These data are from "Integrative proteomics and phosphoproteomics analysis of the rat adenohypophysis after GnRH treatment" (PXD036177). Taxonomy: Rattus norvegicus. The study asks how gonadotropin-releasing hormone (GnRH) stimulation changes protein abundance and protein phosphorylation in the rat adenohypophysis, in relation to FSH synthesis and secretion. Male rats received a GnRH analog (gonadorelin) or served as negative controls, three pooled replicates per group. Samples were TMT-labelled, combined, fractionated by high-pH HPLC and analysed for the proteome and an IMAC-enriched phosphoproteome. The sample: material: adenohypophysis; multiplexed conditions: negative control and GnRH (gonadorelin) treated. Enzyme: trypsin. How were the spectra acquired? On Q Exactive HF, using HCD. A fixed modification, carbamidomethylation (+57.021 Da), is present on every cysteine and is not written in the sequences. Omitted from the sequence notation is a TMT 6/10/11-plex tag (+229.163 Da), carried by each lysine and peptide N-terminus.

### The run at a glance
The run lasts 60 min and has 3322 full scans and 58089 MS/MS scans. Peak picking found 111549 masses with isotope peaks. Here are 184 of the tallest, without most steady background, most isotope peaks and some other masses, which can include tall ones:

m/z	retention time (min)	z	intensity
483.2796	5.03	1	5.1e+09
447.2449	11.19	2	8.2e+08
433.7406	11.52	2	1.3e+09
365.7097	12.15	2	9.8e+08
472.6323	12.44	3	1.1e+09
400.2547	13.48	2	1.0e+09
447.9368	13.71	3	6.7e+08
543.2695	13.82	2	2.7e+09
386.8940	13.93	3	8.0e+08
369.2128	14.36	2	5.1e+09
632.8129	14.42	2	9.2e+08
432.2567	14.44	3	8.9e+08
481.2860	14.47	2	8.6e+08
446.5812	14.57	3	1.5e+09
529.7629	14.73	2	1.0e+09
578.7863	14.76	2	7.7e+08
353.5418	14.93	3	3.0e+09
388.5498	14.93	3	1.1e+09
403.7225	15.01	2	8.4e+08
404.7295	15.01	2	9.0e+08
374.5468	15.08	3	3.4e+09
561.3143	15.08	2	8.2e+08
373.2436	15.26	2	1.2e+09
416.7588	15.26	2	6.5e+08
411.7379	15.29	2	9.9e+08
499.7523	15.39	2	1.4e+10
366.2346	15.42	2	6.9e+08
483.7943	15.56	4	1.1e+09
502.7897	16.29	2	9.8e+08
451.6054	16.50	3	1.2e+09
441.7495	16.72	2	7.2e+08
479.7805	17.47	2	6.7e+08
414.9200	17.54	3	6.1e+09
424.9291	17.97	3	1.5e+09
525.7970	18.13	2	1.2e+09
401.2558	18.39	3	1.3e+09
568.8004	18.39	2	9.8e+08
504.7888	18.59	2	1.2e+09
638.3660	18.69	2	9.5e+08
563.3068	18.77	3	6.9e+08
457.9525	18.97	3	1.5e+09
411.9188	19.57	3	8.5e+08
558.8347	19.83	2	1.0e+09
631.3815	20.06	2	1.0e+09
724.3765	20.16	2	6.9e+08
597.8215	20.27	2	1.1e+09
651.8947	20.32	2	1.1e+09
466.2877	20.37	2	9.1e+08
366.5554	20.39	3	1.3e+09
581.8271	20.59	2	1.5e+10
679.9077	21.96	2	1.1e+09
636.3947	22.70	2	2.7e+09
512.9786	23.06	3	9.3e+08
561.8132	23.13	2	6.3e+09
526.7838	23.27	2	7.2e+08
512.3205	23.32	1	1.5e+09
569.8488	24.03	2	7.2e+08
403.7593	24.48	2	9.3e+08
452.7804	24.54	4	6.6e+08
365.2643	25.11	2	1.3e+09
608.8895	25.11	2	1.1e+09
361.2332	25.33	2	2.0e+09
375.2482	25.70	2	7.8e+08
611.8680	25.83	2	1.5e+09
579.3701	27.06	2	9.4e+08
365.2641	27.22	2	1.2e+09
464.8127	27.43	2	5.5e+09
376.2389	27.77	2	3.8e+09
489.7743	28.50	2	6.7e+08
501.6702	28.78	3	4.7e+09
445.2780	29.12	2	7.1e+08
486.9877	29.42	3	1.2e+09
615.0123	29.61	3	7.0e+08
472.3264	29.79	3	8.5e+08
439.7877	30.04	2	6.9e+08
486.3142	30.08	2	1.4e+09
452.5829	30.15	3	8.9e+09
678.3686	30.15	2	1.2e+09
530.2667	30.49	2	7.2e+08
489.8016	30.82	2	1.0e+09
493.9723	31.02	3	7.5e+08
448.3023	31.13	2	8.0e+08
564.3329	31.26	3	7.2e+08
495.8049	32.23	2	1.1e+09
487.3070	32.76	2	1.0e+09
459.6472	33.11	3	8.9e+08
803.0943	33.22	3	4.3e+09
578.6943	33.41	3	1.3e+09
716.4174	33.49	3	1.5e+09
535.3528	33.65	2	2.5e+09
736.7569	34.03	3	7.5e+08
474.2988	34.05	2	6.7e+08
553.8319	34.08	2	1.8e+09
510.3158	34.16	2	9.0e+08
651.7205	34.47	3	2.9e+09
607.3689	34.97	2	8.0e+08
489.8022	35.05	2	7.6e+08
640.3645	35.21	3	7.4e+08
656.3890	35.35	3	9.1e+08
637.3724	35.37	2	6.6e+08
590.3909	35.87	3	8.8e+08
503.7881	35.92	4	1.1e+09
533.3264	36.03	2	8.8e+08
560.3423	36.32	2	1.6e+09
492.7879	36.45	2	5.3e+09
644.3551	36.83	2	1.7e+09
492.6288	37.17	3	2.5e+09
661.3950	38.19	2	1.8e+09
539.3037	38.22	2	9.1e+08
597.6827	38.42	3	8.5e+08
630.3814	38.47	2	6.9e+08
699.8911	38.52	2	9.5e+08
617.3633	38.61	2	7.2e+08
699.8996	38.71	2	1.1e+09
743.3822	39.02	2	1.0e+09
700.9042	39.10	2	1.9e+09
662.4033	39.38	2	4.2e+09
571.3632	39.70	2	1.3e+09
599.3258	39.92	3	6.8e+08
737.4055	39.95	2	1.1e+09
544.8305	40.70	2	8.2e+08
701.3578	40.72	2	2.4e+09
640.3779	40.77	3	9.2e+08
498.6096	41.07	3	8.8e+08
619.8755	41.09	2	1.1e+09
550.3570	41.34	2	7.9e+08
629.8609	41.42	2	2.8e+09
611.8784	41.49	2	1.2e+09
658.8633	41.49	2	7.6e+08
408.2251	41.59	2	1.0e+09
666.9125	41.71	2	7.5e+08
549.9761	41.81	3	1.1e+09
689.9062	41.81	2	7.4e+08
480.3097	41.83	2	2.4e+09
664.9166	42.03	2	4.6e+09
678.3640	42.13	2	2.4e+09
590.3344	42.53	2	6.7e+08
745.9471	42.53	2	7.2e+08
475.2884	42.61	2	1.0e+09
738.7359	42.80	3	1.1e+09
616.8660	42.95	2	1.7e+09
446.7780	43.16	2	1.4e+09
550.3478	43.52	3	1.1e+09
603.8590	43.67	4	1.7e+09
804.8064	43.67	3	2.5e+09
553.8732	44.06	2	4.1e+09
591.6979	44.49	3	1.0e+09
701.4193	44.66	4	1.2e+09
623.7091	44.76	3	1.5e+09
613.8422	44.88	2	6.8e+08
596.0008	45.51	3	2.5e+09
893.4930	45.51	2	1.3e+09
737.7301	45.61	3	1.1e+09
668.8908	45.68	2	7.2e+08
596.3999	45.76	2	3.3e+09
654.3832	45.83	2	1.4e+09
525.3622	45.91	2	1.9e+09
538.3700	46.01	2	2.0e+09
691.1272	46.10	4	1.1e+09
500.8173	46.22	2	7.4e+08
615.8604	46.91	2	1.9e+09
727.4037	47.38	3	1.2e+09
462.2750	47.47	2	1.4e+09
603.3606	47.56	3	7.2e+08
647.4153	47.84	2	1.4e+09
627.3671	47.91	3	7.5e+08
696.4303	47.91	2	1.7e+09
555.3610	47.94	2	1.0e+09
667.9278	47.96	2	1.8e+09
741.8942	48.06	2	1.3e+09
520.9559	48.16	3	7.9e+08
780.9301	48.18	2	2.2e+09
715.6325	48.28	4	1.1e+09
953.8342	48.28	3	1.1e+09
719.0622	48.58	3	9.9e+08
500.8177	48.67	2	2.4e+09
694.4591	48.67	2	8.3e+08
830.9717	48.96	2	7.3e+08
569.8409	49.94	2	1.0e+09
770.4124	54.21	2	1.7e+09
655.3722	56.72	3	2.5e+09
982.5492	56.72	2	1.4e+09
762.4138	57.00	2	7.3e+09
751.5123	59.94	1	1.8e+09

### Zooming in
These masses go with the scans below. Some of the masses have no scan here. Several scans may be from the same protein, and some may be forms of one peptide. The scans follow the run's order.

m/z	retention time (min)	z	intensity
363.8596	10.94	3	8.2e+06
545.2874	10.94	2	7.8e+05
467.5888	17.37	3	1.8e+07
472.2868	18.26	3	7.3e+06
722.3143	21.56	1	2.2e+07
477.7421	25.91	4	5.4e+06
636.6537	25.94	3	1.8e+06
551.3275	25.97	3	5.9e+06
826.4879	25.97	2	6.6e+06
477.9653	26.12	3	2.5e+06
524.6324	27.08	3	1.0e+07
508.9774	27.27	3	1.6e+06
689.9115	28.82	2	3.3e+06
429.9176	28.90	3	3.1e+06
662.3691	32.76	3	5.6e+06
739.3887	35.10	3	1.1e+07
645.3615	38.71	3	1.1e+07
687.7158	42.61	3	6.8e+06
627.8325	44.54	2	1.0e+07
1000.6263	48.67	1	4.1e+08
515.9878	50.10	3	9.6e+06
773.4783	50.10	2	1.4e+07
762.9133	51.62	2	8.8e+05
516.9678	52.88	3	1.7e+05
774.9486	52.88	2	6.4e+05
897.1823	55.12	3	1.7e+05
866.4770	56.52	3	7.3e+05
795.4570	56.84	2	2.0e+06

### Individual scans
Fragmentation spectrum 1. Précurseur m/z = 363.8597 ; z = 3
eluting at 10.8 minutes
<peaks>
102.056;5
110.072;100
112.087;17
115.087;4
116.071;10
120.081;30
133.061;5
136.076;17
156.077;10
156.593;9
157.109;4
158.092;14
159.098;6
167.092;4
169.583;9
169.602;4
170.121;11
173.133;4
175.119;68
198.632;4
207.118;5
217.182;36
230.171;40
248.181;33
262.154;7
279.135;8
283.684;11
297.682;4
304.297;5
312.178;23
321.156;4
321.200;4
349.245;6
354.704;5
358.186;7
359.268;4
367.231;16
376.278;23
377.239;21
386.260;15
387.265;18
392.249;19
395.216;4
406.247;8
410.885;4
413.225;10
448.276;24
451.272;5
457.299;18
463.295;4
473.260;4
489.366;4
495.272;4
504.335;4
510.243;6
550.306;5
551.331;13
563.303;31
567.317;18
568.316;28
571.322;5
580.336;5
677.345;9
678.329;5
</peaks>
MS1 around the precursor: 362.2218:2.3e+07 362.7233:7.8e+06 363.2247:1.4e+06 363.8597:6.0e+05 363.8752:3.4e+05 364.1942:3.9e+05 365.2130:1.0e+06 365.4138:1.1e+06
Explained peaks: 175.119 y1, 312.178 y2, 156.593 y2++, 413.225 y3, 207.118 y3++, 377.239 b1, 448.276 b2, 563.303 b3, 677.345 b4, 157.109 y1-H2O, 158.092 y1-NH3, 395.216 y3-H2O, 510.243 y4-NH3, 349.245 a1, 358.186 parent-NH3+++, 110.072 H immonium, 112.087 R-NH3 immonium, 120.081 F immonium, 230.171 cleaved tag
Leading candidate: FADNTHR
Certainty: very high
Also possible: n/a
Source protein: 3'-5' RNA helicase YTHDC2 (Ythdc2, A0A8I5ZKH1)

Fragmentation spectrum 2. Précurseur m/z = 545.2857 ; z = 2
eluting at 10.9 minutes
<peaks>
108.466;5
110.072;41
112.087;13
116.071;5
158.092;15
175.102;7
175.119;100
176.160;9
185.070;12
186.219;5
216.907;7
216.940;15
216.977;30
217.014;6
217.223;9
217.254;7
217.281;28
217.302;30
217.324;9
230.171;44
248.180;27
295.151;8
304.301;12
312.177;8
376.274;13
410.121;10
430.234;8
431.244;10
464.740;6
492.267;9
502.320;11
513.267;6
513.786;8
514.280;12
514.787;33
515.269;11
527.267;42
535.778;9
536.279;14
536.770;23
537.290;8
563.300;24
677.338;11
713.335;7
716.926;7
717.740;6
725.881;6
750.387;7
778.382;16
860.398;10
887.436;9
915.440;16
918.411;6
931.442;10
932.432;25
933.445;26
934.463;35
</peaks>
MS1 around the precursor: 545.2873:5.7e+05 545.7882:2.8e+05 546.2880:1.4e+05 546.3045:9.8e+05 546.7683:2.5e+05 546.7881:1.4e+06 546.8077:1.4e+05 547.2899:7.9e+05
The same neutral mass as scan 1, in a different charge state and at about the same time. Shared peaks include scan 1's b3, b4, y1 and y2.
Explained peaks: 175.119 y1, 312.177 y2, 527.267 y4, 713.335 y6, 563.300 b3, 677.338 b4, 778.382 b5, 915.440 b6, 158.092 y1-NH3, 295.151 y2-NH3, 536.279 parent-H2O++, 536.770 parent-NH3++, 110.072 H immonium, 112.087 R-NH3 immonium, 230.171 cleaved tag
Leading candidate: FADNTHR
Certainty: high
Also possible: n/a
Source protein: 3'-5' RNA helicase YTHDC2 (Ythdc2, A0A8I5ZKH1)

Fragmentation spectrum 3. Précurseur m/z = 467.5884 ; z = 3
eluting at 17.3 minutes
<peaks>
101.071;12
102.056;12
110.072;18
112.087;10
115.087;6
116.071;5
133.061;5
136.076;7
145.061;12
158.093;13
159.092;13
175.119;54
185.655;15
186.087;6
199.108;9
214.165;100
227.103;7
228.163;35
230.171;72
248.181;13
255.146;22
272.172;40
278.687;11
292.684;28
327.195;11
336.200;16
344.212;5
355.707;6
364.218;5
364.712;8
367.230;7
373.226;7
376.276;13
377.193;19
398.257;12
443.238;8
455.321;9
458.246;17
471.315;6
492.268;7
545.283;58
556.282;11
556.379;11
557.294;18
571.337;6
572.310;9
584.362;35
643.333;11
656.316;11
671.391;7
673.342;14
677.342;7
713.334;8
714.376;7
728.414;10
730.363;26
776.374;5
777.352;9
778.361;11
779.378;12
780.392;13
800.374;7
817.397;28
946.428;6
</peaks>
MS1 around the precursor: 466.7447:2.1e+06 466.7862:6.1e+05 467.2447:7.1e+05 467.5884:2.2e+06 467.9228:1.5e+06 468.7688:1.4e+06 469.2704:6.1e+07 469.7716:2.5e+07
Explained peaks: no assignments
Leading candidate: not identified

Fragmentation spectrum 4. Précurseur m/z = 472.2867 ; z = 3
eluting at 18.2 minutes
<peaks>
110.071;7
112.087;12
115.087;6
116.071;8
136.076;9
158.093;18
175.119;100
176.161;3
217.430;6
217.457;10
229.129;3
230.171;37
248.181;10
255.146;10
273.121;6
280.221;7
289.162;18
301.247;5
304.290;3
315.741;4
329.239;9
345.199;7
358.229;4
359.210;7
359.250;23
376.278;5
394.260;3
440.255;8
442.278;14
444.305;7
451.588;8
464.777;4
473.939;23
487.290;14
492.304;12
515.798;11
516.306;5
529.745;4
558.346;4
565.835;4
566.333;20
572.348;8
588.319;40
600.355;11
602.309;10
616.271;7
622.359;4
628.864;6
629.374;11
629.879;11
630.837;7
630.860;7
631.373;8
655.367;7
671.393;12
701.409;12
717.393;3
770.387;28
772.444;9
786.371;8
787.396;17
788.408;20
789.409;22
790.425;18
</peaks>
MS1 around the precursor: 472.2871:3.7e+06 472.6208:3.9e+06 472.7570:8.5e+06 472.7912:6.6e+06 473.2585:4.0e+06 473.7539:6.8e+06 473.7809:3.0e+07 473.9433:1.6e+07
Explained peaks: 175.119 y1, 442.278 y4, 394.260 b3++, 487.290 b5++, 515.798 b6++, 572.348 b7++, 158.093 y1-NH3, 255.146 y2-NH3, 112.087 R-NH3 immonium, 230.171 cleaved tag
Leading candidate: KAEADGIPR
Certainty: high
Also possible: n/a
Source protein: Mitochondrial translation release factor in rescue (Mtrfr, A6J104)

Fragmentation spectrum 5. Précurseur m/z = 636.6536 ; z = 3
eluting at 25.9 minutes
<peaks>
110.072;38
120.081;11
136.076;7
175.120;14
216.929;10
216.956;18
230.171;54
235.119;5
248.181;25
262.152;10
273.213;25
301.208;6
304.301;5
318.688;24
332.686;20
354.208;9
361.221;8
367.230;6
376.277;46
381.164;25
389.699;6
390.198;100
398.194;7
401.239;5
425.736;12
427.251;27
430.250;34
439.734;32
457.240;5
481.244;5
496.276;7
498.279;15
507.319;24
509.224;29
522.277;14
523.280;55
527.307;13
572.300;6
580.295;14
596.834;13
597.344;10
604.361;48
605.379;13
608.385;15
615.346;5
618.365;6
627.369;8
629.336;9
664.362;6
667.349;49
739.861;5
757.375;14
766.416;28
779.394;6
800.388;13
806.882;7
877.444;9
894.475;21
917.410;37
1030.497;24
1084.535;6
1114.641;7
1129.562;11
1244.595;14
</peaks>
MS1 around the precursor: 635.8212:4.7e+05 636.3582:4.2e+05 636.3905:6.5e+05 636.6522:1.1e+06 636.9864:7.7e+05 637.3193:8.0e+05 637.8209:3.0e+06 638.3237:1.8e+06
Explained peaks: 175.120 y1, 262.152 y2, 361.221 y3, 498.279 y4, 597.344 y5, 757.375 y6, 917.410 y7, 1030.497 y8, 1129.562 y9, 1244.595 y10, 739.861 y12++, 301.208 b1, 430.250 b2, 527.307 b3, 664.362 b4, 332.686 b4++, 779.394 b5, 390.198 b5++, 439.734 b6++, 496.276 b7++, 273.213 a1, 110.072 H immonium, 230.171 cleaved tag
Leading candidate: AEPHDVLCCVHVSR
Certainty: very high
Also possible: n/a
Source protein: Geranylgeranyl transferase type-2 subunit alpha (Rabggta, Q08602)

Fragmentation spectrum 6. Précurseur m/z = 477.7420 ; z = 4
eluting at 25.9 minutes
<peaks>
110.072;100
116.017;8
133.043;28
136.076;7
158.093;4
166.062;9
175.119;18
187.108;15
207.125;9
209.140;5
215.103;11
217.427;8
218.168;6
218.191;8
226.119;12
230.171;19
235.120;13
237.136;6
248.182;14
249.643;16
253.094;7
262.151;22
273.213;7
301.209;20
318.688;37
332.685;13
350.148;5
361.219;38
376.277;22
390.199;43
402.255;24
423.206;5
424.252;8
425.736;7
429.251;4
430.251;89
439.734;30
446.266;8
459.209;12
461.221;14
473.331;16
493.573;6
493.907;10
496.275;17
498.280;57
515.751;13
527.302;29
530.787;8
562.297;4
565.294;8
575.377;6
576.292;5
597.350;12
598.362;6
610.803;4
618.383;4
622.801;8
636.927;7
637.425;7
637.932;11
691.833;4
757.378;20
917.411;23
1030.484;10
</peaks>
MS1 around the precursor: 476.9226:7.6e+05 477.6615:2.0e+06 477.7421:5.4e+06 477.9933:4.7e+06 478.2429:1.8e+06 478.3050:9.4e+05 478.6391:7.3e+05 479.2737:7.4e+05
The same neutral mass as scan 5, in a different charge state and at about the same time. Recurring here: that scan's b7++, y1, y2, y3, y4, y5, y6 and y7.
Explained peaks: 175.119 y1, 262.151 y2, 361.219 y3, 498.280 y4, 249.643 y4++, 597.350 y5, 757.378 y6, 917.411 y7, 459.209 y7++, 515.751 y8++, 622.801 y10++, 461.221 y11+++, 493.573 y12+++, 301.209 b1, 430.251 b2, 527.302 b3, 332.685 b4++, 390.199 b5++, 439.734 b6++, 496.275 b7++, 576.292 b8++, 158.093 y1-NH3, 273.213 a1, 402.255 a2, 187.108 int. VS, 207.125 int. PH-CO, 209.140 int. VH-CO, 215.103 int. DV, 235.120 int. PH, 237.136 int. VH, 253.094 int. HD, 350.148 int. PHD, 562.297 int. PHDVL, 110.072 H immonium, 133.043 C(cam) immonium, 230.171 cleaved tag, 493.907 y12+++ isotope
Leading candidate: AEPHDVLCCVHVSR
Certainty: very high
Also possible: n/a
Source protein: Geranylgeranyl transferase type-2 subunit alpha (Rabggta, Q08602)

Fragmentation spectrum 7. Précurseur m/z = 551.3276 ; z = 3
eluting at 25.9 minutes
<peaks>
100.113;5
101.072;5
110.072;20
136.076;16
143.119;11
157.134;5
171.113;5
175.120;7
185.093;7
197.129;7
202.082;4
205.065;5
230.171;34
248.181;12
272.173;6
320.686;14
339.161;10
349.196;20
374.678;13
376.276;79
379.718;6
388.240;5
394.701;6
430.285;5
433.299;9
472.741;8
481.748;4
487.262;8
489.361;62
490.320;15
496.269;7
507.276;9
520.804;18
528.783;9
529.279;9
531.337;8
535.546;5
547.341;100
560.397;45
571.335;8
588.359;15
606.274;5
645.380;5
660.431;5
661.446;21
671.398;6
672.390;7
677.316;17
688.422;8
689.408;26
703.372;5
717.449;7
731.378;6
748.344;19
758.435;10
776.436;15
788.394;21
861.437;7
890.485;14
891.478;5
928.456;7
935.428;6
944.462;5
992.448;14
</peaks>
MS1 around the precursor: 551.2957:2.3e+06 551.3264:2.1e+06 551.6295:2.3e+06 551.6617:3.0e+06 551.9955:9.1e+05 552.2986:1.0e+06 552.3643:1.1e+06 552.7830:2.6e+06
Explained peaks: 376.276 y1, 489.361 y2, 560.397 y3, 661.446 y4, 430.285 b2, 531.337 b3, 588.359 b4, 689.408 b5, 776.436 b6, 890.485 b7, 671.398 b5-H2O, 758.435 b6-H2O, 230.171 cleaved tag
Leading candidate: VTTGTSNTTAIK
Certainty: very high
Also possible: n/a
Source protein: Retinoblastoma-binding protein 5 (Rbbp5, A6IC52)

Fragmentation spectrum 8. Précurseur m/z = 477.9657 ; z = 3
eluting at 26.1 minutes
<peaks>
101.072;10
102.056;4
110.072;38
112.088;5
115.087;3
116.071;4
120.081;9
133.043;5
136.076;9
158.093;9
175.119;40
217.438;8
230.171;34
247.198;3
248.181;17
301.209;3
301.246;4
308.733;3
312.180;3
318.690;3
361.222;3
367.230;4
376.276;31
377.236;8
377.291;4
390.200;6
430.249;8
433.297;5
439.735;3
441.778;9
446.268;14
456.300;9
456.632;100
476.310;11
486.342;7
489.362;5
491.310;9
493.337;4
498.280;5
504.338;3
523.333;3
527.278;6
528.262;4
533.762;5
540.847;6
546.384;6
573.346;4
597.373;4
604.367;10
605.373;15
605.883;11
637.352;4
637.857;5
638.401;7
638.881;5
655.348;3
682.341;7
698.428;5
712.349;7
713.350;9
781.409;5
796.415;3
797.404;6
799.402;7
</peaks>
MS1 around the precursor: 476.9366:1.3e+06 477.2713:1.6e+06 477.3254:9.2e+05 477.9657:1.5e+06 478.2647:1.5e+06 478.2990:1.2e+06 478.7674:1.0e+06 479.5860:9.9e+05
Explained peaks: 175.119 y1, 486.342 y4, 698.428 y6, 158.093 y1-NH3, 456.632 parent-CH4SO+++, 112.088 R-NH3 immonium, 230.171 cleaved tag
Leading candidate: M[Oxidation]KPDVVLR
Certainty: high
Also possible: n/a
Source protein: Zinc finger ZZ-type and EF-hand domain containing 1 (Zzef1, D3ZG78)

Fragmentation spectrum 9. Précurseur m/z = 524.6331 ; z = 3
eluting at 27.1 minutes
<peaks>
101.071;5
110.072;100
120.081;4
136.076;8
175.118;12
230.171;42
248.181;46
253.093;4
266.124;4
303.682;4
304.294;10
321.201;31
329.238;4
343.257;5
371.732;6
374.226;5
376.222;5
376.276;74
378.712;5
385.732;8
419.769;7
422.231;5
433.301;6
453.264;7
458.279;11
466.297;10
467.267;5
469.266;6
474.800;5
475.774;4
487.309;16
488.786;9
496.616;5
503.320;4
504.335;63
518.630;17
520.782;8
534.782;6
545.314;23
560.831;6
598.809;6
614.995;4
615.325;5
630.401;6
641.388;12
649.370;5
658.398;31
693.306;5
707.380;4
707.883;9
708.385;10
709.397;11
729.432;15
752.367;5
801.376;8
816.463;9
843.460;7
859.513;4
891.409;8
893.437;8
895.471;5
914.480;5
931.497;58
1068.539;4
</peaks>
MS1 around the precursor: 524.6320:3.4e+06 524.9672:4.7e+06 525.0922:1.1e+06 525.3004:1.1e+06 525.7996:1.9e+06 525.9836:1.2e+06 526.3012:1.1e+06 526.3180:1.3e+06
Explained peaks: 376.276 y1, 504.335 y2, 641.388 y3, 321.201 y3++, 378.712 y4++, 843.460 y5, 422.231 y5++, 914.480 y6, 615.325 y9++, 343.257 b1, 458.279 b2, 545.314 b3, 658.398 b4, 729.432 b5, 816.463 b6, 931.497 b7, 1068.539 b8, 534.782 b8++, 598.809 b9++, 487.309 y2-NH3, 630.401 a4, 518.630 parent-H2O+++, 253.093 int. DH, 266.124 int. HQ, 101.071 Q immonium, 110.072 H immonium, 230.171 cleaved tag
Leading candidate: LDSLASDHQK
Certainty: very high
Also possible: n/a
Source protein: CAP-Gly domain-containing linker protein 2 (Clip2, O55156)

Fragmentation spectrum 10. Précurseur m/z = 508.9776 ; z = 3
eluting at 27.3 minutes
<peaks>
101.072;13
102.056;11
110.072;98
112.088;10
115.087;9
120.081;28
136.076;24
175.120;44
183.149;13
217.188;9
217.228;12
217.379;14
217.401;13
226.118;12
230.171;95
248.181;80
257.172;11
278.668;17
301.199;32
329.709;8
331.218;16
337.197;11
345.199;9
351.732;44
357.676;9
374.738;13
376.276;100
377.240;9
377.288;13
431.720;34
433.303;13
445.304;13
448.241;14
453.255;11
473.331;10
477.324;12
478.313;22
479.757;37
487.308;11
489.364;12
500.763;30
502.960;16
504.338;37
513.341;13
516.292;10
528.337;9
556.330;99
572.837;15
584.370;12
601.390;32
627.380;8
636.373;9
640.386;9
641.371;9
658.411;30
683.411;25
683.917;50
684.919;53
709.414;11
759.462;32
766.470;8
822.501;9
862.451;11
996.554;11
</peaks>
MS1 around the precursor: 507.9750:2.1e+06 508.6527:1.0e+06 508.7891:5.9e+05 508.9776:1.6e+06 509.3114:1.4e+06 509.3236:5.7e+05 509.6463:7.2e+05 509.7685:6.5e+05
Explained peaks: 376.276 y1, 504.338 y2, 601.390 y3, 301.199 y3++, 658.411 y4, 329.709 y4++, 759.462 y5, 331.218 b1, 556.330 b3, 766.470 b5, 487.308 y2-NH3, 584.370 y3-NH3, 528.337 a3, 101.072 Q immonium, 230.171 cleaved tag
Leading candidate: TPQPLTGPQK
Certainty: very high
Also possible: n/a
Source protein: MAX gene-associated protein (Mga, A0A8I6AGZ4)

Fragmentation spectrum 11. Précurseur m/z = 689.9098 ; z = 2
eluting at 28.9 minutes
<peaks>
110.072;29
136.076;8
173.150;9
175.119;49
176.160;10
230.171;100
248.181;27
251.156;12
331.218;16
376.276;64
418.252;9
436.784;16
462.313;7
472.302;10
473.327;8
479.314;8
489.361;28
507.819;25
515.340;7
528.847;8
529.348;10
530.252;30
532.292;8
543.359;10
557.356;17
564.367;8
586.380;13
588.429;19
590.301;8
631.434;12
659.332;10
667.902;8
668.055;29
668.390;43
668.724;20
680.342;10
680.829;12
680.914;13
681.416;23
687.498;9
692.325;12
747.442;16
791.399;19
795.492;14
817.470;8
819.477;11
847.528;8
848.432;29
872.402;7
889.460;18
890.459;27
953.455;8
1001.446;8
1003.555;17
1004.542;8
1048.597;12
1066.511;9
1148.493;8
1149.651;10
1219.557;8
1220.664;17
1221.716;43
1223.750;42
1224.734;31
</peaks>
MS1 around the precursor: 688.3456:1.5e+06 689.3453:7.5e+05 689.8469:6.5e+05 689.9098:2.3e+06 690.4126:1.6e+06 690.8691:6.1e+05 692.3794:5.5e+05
Explained peaks: 376.276 y1, 489.361 y2, 588.429 y3, 687.498 y4, 847.528 y5, 1048.597 y7, 331.218 b1, 418.252 b2, 532.292 b3, 692.325 b4, 791.399 b5, 890.459 b6, 1003.555 b7, 680.914 parent-H2O++, 230.171 cleaved tag
Leading candidate: TSNCVVLK
Certainty: very high
Also possible: n/a
Source protein: Mitochondrial translation release factor in rescue (Mtrfr, A6J104)

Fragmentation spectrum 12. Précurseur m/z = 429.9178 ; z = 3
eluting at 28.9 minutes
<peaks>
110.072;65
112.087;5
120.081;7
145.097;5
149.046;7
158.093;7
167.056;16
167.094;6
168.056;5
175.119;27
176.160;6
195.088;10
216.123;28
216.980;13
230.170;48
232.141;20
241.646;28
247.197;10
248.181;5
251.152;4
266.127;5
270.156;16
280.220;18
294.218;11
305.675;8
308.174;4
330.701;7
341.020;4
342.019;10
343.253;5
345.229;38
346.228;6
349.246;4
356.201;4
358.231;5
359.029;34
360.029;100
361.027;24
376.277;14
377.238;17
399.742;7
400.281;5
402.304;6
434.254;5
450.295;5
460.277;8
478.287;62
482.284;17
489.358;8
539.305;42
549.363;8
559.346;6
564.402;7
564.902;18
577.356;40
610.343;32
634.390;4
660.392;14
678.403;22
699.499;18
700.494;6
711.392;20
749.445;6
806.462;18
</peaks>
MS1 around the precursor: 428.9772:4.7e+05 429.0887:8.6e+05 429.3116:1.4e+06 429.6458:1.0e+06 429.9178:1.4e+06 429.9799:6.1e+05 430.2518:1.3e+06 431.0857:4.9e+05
Explained peaks: 175.119 y1, 232.141 y2, 482.284 y4, 241.646 y4++, 539.305 y5, 270.156 y5++, 610.343 y6, 305.675 y6++, 711.392 y7, 356.201 y7++, 377.238 b1, 478.287 b2, 577.356 b3, 678.403 b4, 749.445 b5, 806.462 b6, 158.093 y1-NH3, 460.277 b2-H2O, 559.346 b3-H2O, 660.392 b4-H2O, 349.246 a1, 450.295 a2, 549.363 a3, 167.094 int. GH-CO, 195.088 int. GH, 251.152 int. HL, 266.127 int. AGH, 308.174 int. GHL, 110.072 H immonium, 112.087 R-NH3 immonium, 120.081 F immonium, 230.170 cleaved tag
Leading candidate: FTVTAGHLGR
Certainty: very high
Also possible: n/a
Source protein: Zinc finger ZZ-type and EF-hand domain containing 1 (Zzef1, D3ZG78)

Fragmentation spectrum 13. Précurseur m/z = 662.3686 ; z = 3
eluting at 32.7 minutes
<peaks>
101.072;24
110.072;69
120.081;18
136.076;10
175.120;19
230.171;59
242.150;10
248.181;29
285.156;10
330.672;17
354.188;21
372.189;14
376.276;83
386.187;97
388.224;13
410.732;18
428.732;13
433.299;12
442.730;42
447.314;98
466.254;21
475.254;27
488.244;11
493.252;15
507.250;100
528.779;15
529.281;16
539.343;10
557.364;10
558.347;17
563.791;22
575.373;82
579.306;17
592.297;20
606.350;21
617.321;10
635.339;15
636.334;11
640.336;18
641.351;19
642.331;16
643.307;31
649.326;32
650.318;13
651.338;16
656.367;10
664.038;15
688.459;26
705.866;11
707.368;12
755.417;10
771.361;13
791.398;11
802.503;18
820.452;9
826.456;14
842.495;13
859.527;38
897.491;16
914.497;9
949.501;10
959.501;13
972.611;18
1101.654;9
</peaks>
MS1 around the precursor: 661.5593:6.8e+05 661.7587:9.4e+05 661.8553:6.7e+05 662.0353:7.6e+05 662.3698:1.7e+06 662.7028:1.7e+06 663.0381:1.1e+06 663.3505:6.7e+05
Explained peaks: 376.276 y1, 447.314 y2, 575.373 y3, 688.459 y4, 802.503 y5, 859.527 y6, 972.611 y7, 1101.654 y8, 643.307 b3, 771.361 b4, 386.187 b4++, 442.730 b5++, 507.250 b6++, 563.791 b7++, 592.297 b8++, 649.326 b9++, 705.866 b10++, 557.364 y3-H2O, 558.347 y3-NH3, 842.495 y6-NH3, 488.244 b2-H2O, 579.306 b3-CH4SO, 707.368 b4-CH4SO, 820.452 b5-CH4SO, 949.501 b6-CH4SO, 656.367 parent-H2O+++, 242.150 int. QL, 285.156 int. LGN, 101.072 Q immonium, 110.072 H immonium, 230.171 cleaved tag
Leading candidate: M[Oxidation]EHQLELGNLQAK
Certainty: very high
Also possible: n/a
Source protein: CAP-Gly domain-containing linker protein 2 (Clip2, O55156)

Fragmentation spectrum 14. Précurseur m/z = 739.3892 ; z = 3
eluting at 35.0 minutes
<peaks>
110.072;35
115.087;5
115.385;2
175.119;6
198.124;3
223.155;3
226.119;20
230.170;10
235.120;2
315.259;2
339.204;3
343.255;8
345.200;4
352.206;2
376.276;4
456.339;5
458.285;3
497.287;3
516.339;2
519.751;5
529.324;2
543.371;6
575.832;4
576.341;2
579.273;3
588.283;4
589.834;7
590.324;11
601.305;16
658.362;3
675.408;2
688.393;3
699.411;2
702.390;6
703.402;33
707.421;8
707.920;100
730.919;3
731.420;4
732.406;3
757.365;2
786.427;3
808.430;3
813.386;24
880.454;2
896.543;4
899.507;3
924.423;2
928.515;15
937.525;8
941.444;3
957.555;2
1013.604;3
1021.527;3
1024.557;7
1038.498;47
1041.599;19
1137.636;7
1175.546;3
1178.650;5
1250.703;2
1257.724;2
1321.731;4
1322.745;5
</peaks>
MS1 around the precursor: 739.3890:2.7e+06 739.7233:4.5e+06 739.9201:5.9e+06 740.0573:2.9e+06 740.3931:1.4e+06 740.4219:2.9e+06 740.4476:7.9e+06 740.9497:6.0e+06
Explained peaks: 175.119 y1, 601.305 y6, 813.386 y8, 941.444 y9, 1038.498 y10, 519.751 y10++, 1175.546 y11, 588.283 y11++, 590.324 b3, 703.402 b4, 928.515 b6, 1041.599 b7, 1178.650 b8, 589.834 b8++, 702.390 b10++, 808.430 b12++, 880.454 b14++, 1021.527 b17++, 924.423 y9-NH3, 579.273 y11-H2O++, 1024.557 b7-NH3, 675.408 a4, 1013.604 a7, 198.124 int. PQ-CO, 226.119 int. PQ, 235.120 int. HP, 339.204 int. LPQ, 110.072 H immonium, 230.170 cleaved tag
Leading candidate: SCLLPQLHPQPDSGPQGR
Certainty: very high
Also possible: n/a
Source protein: Geranylgeranyl transferase type-2 subunit alpha (Rabggta, Q08602)

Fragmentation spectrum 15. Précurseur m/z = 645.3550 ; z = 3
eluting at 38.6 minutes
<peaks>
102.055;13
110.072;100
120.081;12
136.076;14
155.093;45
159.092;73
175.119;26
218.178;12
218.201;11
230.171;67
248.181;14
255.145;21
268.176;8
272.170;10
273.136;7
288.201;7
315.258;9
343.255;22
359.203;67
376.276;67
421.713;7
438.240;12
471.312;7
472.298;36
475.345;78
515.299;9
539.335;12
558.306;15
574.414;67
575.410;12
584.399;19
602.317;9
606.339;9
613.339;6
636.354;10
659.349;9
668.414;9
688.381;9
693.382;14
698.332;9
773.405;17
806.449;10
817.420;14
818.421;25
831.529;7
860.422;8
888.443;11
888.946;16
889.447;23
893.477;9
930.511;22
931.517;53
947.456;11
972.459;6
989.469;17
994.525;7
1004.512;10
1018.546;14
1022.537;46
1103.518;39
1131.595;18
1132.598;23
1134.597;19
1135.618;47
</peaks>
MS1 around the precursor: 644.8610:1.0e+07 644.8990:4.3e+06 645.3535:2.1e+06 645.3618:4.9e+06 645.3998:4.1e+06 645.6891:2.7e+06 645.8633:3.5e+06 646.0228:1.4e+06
Explained peaks: 376.276 y1, 475.345 y2, 574.414 y3, 831.529 y5, 558.306 b3, 659.349 b4, 773.405 b5, 860.422 b6, 989.469 b7, 1103.518 b8, 972.459 b7-NH3, 102.055 E immonium, 159.092 W immonium, 230.171 cleaved tag
Leading candidate: DVNTNSENWAVVK
Certainty: very high
Also possible: n/a
Source protein: 3'-5' RNA helicase YTHDC2 (Ythdc2, A0A8I5ZKH1)
Likely also present: LEPVFDSPR (2+), giving 175.119 y1, 272.170 y2, 359.203 y3, 472.298 b2, 668.414 b4, 817.420 y7, 930.511 b6

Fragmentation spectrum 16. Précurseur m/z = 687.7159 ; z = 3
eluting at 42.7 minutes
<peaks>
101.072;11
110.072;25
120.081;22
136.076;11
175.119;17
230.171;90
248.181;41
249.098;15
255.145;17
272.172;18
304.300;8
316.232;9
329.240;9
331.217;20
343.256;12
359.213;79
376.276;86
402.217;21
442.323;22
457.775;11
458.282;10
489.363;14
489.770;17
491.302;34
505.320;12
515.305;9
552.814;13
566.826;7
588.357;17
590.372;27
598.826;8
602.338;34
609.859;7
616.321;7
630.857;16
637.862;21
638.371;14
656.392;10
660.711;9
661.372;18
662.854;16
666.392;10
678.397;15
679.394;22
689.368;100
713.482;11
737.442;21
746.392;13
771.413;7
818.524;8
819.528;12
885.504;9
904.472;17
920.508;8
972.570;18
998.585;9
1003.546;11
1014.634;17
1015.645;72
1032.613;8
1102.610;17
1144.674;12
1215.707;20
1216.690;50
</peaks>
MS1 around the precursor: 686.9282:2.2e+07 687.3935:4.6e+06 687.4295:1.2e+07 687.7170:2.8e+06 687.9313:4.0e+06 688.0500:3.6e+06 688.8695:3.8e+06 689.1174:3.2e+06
Explained peaks: no assignments
Leading candidate: unknown

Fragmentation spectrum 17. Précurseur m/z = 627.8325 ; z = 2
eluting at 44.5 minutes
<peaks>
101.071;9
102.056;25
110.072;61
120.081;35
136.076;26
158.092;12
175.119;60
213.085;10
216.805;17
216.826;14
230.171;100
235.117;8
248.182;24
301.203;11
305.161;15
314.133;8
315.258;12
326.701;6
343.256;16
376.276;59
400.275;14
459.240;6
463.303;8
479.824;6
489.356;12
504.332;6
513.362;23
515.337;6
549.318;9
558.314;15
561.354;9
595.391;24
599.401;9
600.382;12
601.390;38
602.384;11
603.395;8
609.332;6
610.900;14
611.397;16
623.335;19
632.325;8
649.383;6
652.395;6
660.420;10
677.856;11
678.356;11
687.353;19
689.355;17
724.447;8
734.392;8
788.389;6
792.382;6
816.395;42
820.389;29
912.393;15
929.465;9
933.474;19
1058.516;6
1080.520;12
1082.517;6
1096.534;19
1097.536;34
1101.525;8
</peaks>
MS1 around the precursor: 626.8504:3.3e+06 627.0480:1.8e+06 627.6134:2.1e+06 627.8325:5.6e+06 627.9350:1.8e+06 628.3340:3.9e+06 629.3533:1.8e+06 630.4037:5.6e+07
Explained peaks: 175.119 y1, 623.335 y5, 912.393 y7, 343.256 b1, 632.325 b3, 689.355 b4, 820.389 b5, 933.474 b6, 158.092 y1-NH3, 305.161 y2-NH3, 315.258 a1, 102.056 E immonium, 120.081 F immonium, 230.171 cleaved tag
Leading candidate: LCEGMLFR
Certainty: very high
Also possible: n/a
Source protein: Engulfment and cell motility protein 3 (Elmo3, Q499U2)

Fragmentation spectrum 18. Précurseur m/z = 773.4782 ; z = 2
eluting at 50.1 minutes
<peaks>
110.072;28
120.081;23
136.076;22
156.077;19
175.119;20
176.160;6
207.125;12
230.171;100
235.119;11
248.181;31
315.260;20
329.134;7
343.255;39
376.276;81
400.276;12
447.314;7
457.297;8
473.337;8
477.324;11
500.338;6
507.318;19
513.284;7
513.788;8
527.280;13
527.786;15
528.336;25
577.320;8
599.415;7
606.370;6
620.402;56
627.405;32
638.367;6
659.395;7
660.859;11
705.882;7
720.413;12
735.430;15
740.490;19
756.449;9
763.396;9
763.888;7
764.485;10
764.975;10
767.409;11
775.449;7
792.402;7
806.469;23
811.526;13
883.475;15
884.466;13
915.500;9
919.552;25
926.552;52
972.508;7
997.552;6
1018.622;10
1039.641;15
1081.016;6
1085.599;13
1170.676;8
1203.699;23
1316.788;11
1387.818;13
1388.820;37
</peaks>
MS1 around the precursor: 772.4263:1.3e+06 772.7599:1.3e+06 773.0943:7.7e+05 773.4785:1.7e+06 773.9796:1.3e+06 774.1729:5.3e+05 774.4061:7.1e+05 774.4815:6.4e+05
Explained peaks: 376.276 y1, 507.318 y2, 620.402 y3, 735.430 y4, 806.469 y5, 919.552 y6, 1018.622 y7, 1203.699 y10, 343.255 b1, 400.276 b2, 457.297 b3, 528.336 b4, 627.405 b5, 740.490 b6, 811.526 b7, 926.552 b8, 1039.641 b9, 1170.676 b10, 315.260 a1, 500.338 a4, 230.171 cleaved tag
Leading candidate: LGGAVLADIMK
Certainty: very high
Also possible: n/a
Source protein: Actin-related protein 2 (Actr2, Q5M7U6)

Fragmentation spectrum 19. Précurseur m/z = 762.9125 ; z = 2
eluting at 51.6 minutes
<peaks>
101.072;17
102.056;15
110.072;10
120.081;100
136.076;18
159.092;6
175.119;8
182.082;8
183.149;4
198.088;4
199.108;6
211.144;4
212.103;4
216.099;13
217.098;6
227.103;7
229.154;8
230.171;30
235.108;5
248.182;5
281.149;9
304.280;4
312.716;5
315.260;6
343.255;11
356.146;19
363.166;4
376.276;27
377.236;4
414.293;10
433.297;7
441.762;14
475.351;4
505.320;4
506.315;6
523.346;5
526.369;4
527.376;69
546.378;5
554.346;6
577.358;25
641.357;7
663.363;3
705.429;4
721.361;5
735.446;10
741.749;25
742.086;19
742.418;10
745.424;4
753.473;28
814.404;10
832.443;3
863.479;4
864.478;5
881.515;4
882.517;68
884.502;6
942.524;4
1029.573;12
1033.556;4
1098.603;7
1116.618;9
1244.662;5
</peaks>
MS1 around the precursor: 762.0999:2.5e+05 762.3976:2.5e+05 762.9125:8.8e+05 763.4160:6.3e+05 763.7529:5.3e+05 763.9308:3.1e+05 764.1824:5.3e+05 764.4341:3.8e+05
Explained peaks: 182.082 y1, 281.149 y2, 343.255 b1, 414.293 b2, 527.376 b3, 753.473 b5, 882.517 b6, 1029.573 b7, 1116.618 b8, 1244.662 b9, 1098.603 b8-H2O, 315.260 a1, 183.149 int. LP-CO, 198.088 int. SQ-H2O, 199.108 int. PE-CO, 211.144 int. LP, 216.099 int. SQ, 217.098 int. FS-H2O, 227.103 int. PE, 235.108 int. FS, 356.146 int. PEE, 363.166 int. FSQ, 101.072 Q immonium, 102.056 E immonium, 120.081 F immonium, 136.076 Y immonium, 230.171 cleaved tag
Leading candidate: IALPEEFSQVY
Certainty: very high
Also possible: n/a
Source protein: Zinc finger ZZ-type and EF-hand domain containing 1 (Zzef1, D3ZG78)

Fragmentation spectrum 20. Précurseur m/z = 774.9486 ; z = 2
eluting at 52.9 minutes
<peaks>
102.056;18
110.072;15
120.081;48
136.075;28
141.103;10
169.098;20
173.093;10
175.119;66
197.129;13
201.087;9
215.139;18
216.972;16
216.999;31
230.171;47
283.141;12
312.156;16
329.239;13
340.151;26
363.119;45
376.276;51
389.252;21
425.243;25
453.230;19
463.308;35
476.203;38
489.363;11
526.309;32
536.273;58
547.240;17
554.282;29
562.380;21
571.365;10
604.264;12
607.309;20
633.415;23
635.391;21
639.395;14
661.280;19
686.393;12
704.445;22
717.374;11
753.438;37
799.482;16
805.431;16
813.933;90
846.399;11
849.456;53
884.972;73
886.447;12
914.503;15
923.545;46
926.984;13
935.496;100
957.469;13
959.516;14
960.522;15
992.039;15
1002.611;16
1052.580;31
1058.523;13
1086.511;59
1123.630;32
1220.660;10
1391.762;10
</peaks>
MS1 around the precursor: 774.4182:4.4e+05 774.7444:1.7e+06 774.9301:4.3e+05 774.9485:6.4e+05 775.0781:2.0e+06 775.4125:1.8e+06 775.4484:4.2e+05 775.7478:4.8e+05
Explained peaks: 175.119 y1, 635.391 y5, 425.243 y7++, 554.282 y9++, 1220.660 y10, 329.239 b1, 571.365 b3, 799.482 b5, 914.503 b6, 960.522 y8-H2O, 102.056 E immonium, 120.081 F immonium, 230.171 cleaved tag
Leading candidate: VLEEVDSFLIR
Certainty: very high
Also possible: n/a
Source protein: Zinc finger ZZ-type and EF-hand domain containing 1 (Zzef1, D3ZG78)

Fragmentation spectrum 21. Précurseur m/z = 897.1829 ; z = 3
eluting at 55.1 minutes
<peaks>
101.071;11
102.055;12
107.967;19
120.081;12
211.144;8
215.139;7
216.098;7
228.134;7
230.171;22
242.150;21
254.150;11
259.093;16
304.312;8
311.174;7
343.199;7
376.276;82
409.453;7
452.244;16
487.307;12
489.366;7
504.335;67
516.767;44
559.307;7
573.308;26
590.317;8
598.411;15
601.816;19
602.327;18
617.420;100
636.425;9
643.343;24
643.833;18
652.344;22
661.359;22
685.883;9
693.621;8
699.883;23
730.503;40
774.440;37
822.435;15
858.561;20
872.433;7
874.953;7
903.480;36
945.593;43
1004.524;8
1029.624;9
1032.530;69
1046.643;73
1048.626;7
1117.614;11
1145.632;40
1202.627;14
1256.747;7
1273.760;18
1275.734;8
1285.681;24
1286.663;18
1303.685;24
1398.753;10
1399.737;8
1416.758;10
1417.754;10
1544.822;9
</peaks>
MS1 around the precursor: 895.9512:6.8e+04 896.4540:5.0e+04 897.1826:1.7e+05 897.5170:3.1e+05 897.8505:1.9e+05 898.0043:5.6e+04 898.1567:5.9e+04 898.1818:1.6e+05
Explained peaks: 376.276 y1, 504.335 y2, 617.420 y3, 730.503 y4, 858.561 y5, 945.593 y6, 1046.643 y7, 1273.760 y9, 590.317 b3, 661.359 b4, 774.440 b5, 903.480 b6, 1032.530 b7, 1202.627 b9, 1303.685 b10, 1416.758 b11, 1544.822 b12, 487.307 y2-NH3, 1029.624 y7-NH3, 1256.747 y9-NH3, 643.343 b4-H2O, 1285.681 b10-H2O, 1398.753 b11-H2O, 1004.524 a7, 215.139 int. TL, 216.098 int. SQ, 228.134 int. QV, 242.150 int. LQ, 259.093 int. EE, 343.199 int. TLQ, 101.071 Q immonium, 102.055 E immonium, 230.171 cleaved tag, 1417.754 b11 isotope
Leading candidate: CLSALEELGTLQVTSQILQK
Certainty: very high
Also possible: n/a
Source protein: Hepatoma-derived growth factor-related protein 2 (Hdgfl2, Q925G1)

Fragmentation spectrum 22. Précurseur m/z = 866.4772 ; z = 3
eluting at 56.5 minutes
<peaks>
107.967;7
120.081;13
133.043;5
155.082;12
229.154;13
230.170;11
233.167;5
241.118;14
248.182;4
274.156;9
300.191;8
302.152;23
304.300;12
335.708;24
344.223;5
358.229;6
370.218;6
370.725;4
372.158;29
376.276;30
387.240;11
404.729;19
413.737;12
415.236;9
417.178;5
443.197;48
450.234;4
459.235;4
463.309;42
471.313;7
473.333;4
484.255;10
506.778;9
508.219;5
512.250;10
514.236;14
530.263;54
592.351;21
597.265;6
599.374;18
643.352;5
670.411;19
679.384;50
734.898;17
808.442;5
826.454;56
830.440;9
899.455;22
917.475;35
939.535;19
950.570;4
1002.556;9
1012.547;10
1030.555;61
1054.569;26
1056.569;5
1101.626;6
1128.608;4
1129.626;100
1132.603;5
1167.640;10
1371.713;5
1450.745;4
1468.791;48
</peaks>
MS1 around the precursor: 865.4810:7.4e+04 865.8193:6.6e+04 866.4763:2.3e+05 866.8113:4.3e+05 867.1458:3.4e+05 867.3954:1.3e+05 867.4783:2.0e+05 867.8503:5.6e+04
Explained peaks: 376.276 y1, 463.309 y2, 592.351 y3, 679.384 y4, 826.454 y5, 939.535 y6, 1054.569 y7, 1167.640 y8, 1468.791 y11, 734.898 y11++, 358.229 b1, 471.313 b2, 599.374 b3, 670.411 b4, 830.440 b5, 917.475 b6, 1030.555 b7, 1129.626 b8, 808.442 y5-H2O, 404.729 y5-H2O++, 899.455 b6-H2O, 1012.547 b7-H2O, 1002.556 a7, 1101.626 a8, 155.082 int. PG, 300.191 int. SLV, 302.152 int. PGF, 415.236 int. PGFI, 530.263 int. PGFID, 120.081 F immonium, 133.043 C(cam) immonium, 230.170 cleaved tag
Leading candidate: QLQACSLVPGFIDIFSESK
Certainty: very high
Also possible: n/a
Source protein: Zinc finger ZZ-type and EF-hand domain containing 1 (Zzef1, D3ZG78)

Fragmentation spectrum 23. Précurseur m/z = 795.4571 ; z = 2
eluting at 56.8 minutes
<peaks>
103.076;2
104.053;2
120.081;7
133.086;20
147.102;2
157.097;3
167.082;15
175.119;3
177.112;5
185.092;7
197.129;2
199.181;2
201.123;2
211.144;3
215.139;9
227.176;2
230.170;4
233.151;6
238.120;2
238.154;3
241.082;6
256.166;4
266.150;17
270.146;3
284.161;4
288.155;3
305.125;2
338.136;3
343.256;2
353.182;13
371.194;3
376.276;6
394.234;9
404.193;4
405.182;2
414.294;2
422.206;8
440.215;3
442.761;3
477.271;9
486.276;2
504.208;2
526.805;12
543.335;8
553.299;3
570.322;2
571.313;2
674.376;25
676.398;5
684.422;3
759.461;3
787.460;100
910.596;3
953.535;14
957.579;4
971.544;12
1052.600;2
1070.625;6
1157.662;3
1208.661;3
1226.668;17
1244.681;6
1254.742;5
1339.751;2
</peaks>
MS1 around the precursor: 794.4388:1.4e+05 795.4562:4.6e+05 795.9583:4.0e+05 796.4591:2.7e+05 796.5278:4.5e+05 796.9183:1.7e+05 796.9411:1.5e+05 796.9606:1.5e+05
Explained peaks: 233.151 y2, 343.256 b1, 414.294 b2, 543.335 b3, 674.376 b4, 787.460 b5, 971.544 b7, 1070.625 b8, 1157.662 b9, 1244.681 b10, 215.139 y2-H2O, 953.535 b7-H2O, 1052.600 b8-H2O, 1226.668 b10-H2O, 1339.751 b11-H2O, 157.097 int. PS-CO, 167.082 int. PS-H2O, 185.092 int. PS, 199.181 int. IL-CO, 201.123 int. SI, 211.144 int. LP, 227.176 int. IL, 266.150 int. PSV-H2O, 270.146 int. SSI-H2O, 284.161 int. PSV, 288.155 int. SSI, 371.194 int. PSVS, 571.313 int. PSVSSI, 104.053 M immonium, 230.170 cleaved tag
Leading candidate: LAEMLPSVSSILT
Certainty: very high
Also possible: n/a
Source protein: Geranylgeranyl transferase type-2 subunit alpha (Rabggta, Q08602)

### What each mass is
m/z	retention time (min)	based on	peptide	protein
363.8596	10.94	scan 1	FADNTHR	Ythdc2
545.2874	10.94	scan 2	FADNTHR	Ythdc2
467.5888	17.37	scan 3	unknown	-
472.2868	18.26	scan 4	KAEADGIPR	Mtrfr
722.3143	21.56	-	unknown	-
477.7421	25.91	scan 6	AEPHDVLCCVHVSR	Rabggta
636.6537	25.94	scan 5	AEPHDVLCCVHVSR	Rabggta
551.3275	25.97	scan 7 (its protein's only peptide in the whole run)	VTTGTSNTTAIK	Rbbp5 (rests on one peptide)
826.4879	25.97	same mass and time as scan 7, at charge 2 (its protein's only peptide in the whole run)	VTTGTSNTTAIK	Rbbp5 (rests on one peptide)
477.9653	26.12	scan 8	M[Oxidation]KPDVVLR	Zzef1
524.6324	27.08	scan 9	LDSLASDHQK	Clip2
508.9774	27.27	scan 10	TPQPLTGPQK	Mga
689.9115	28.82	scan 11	TSNCVVLK	Mtrfr
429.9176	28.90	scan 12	FTVTAGHLGR	Zzef1
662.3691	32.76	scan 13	M[Oxidation]EHQLELGNLQAK	Clip2
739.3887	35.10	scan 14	SCLLPQLHPQPDSGPQGR	Rabggta
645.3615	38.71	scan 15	DVNTNSENWAVVK	Ythdc2
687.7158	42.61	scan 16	unknown	-
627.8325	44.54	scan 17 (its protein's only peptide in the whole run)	LCEGMLFR	Elmo3 (rests on one peptide)
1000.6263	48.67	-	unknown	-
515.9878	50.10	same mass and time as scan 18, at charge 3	LGGAVLADIMK	Actr2
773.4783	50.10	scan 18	LGGAVLADIMK	Actr2
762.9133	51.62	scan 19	IALPEEFSQVY	Zzef1
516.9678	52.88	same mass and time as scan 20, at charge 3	VLEEVDSFLIR	Zzef1
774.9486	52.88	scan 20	VLEEVDSFLIR	Zzef1
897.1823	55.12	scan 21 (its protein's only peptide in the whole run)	CLSALEELGTLQVTSQILQK	Hdgfl2 (rests on one peptide)
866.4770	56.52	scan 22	QLQACSLVPGFIDIFSESK	Zzef1
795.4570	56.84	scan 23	LAEMLPSVSSILT	Rabggta

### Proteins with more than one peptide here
- Scans 1, 2 and 15: 2 peptides of 3'-5' RNA helicase YTHDC2 (Ythdc2, A0A8I5ZKH1). These scans cover residues 653-659 and 964-976 of its 1434 residues.
- Scans 4 and 11: 2 peptides of Mitochondrial translation release factor in rescue (Mtrfr, A6J104). These scans cover residues 117-124 and 208-216 of its 220 residues.
- Scans 5, 6, 14 and 23: 3 peptides of Geranylgeranyl transferase type-2 subunit alpha (Rabggta, Q08602). These scans cover residues 185-202, 239-252 and 555-567 of its 567 residues.
- Scans 8, 12, 19, 20 and 22: 5 peptides of Zinc finger ZZ-type and EF-hand domain containing 1 (Zzef1, D3ZG78). These scans cover residues 158-176, 292-299, 452-462, 1365-1375 and 2796-2805 of its 2965 residues.
- Scans 9 and 13: 2 peptides of CAP-Gly domain-containing linker protein 2 (Clip2, O55156). These scans cover residues 618-627 and 659-671 of its 1046 residues.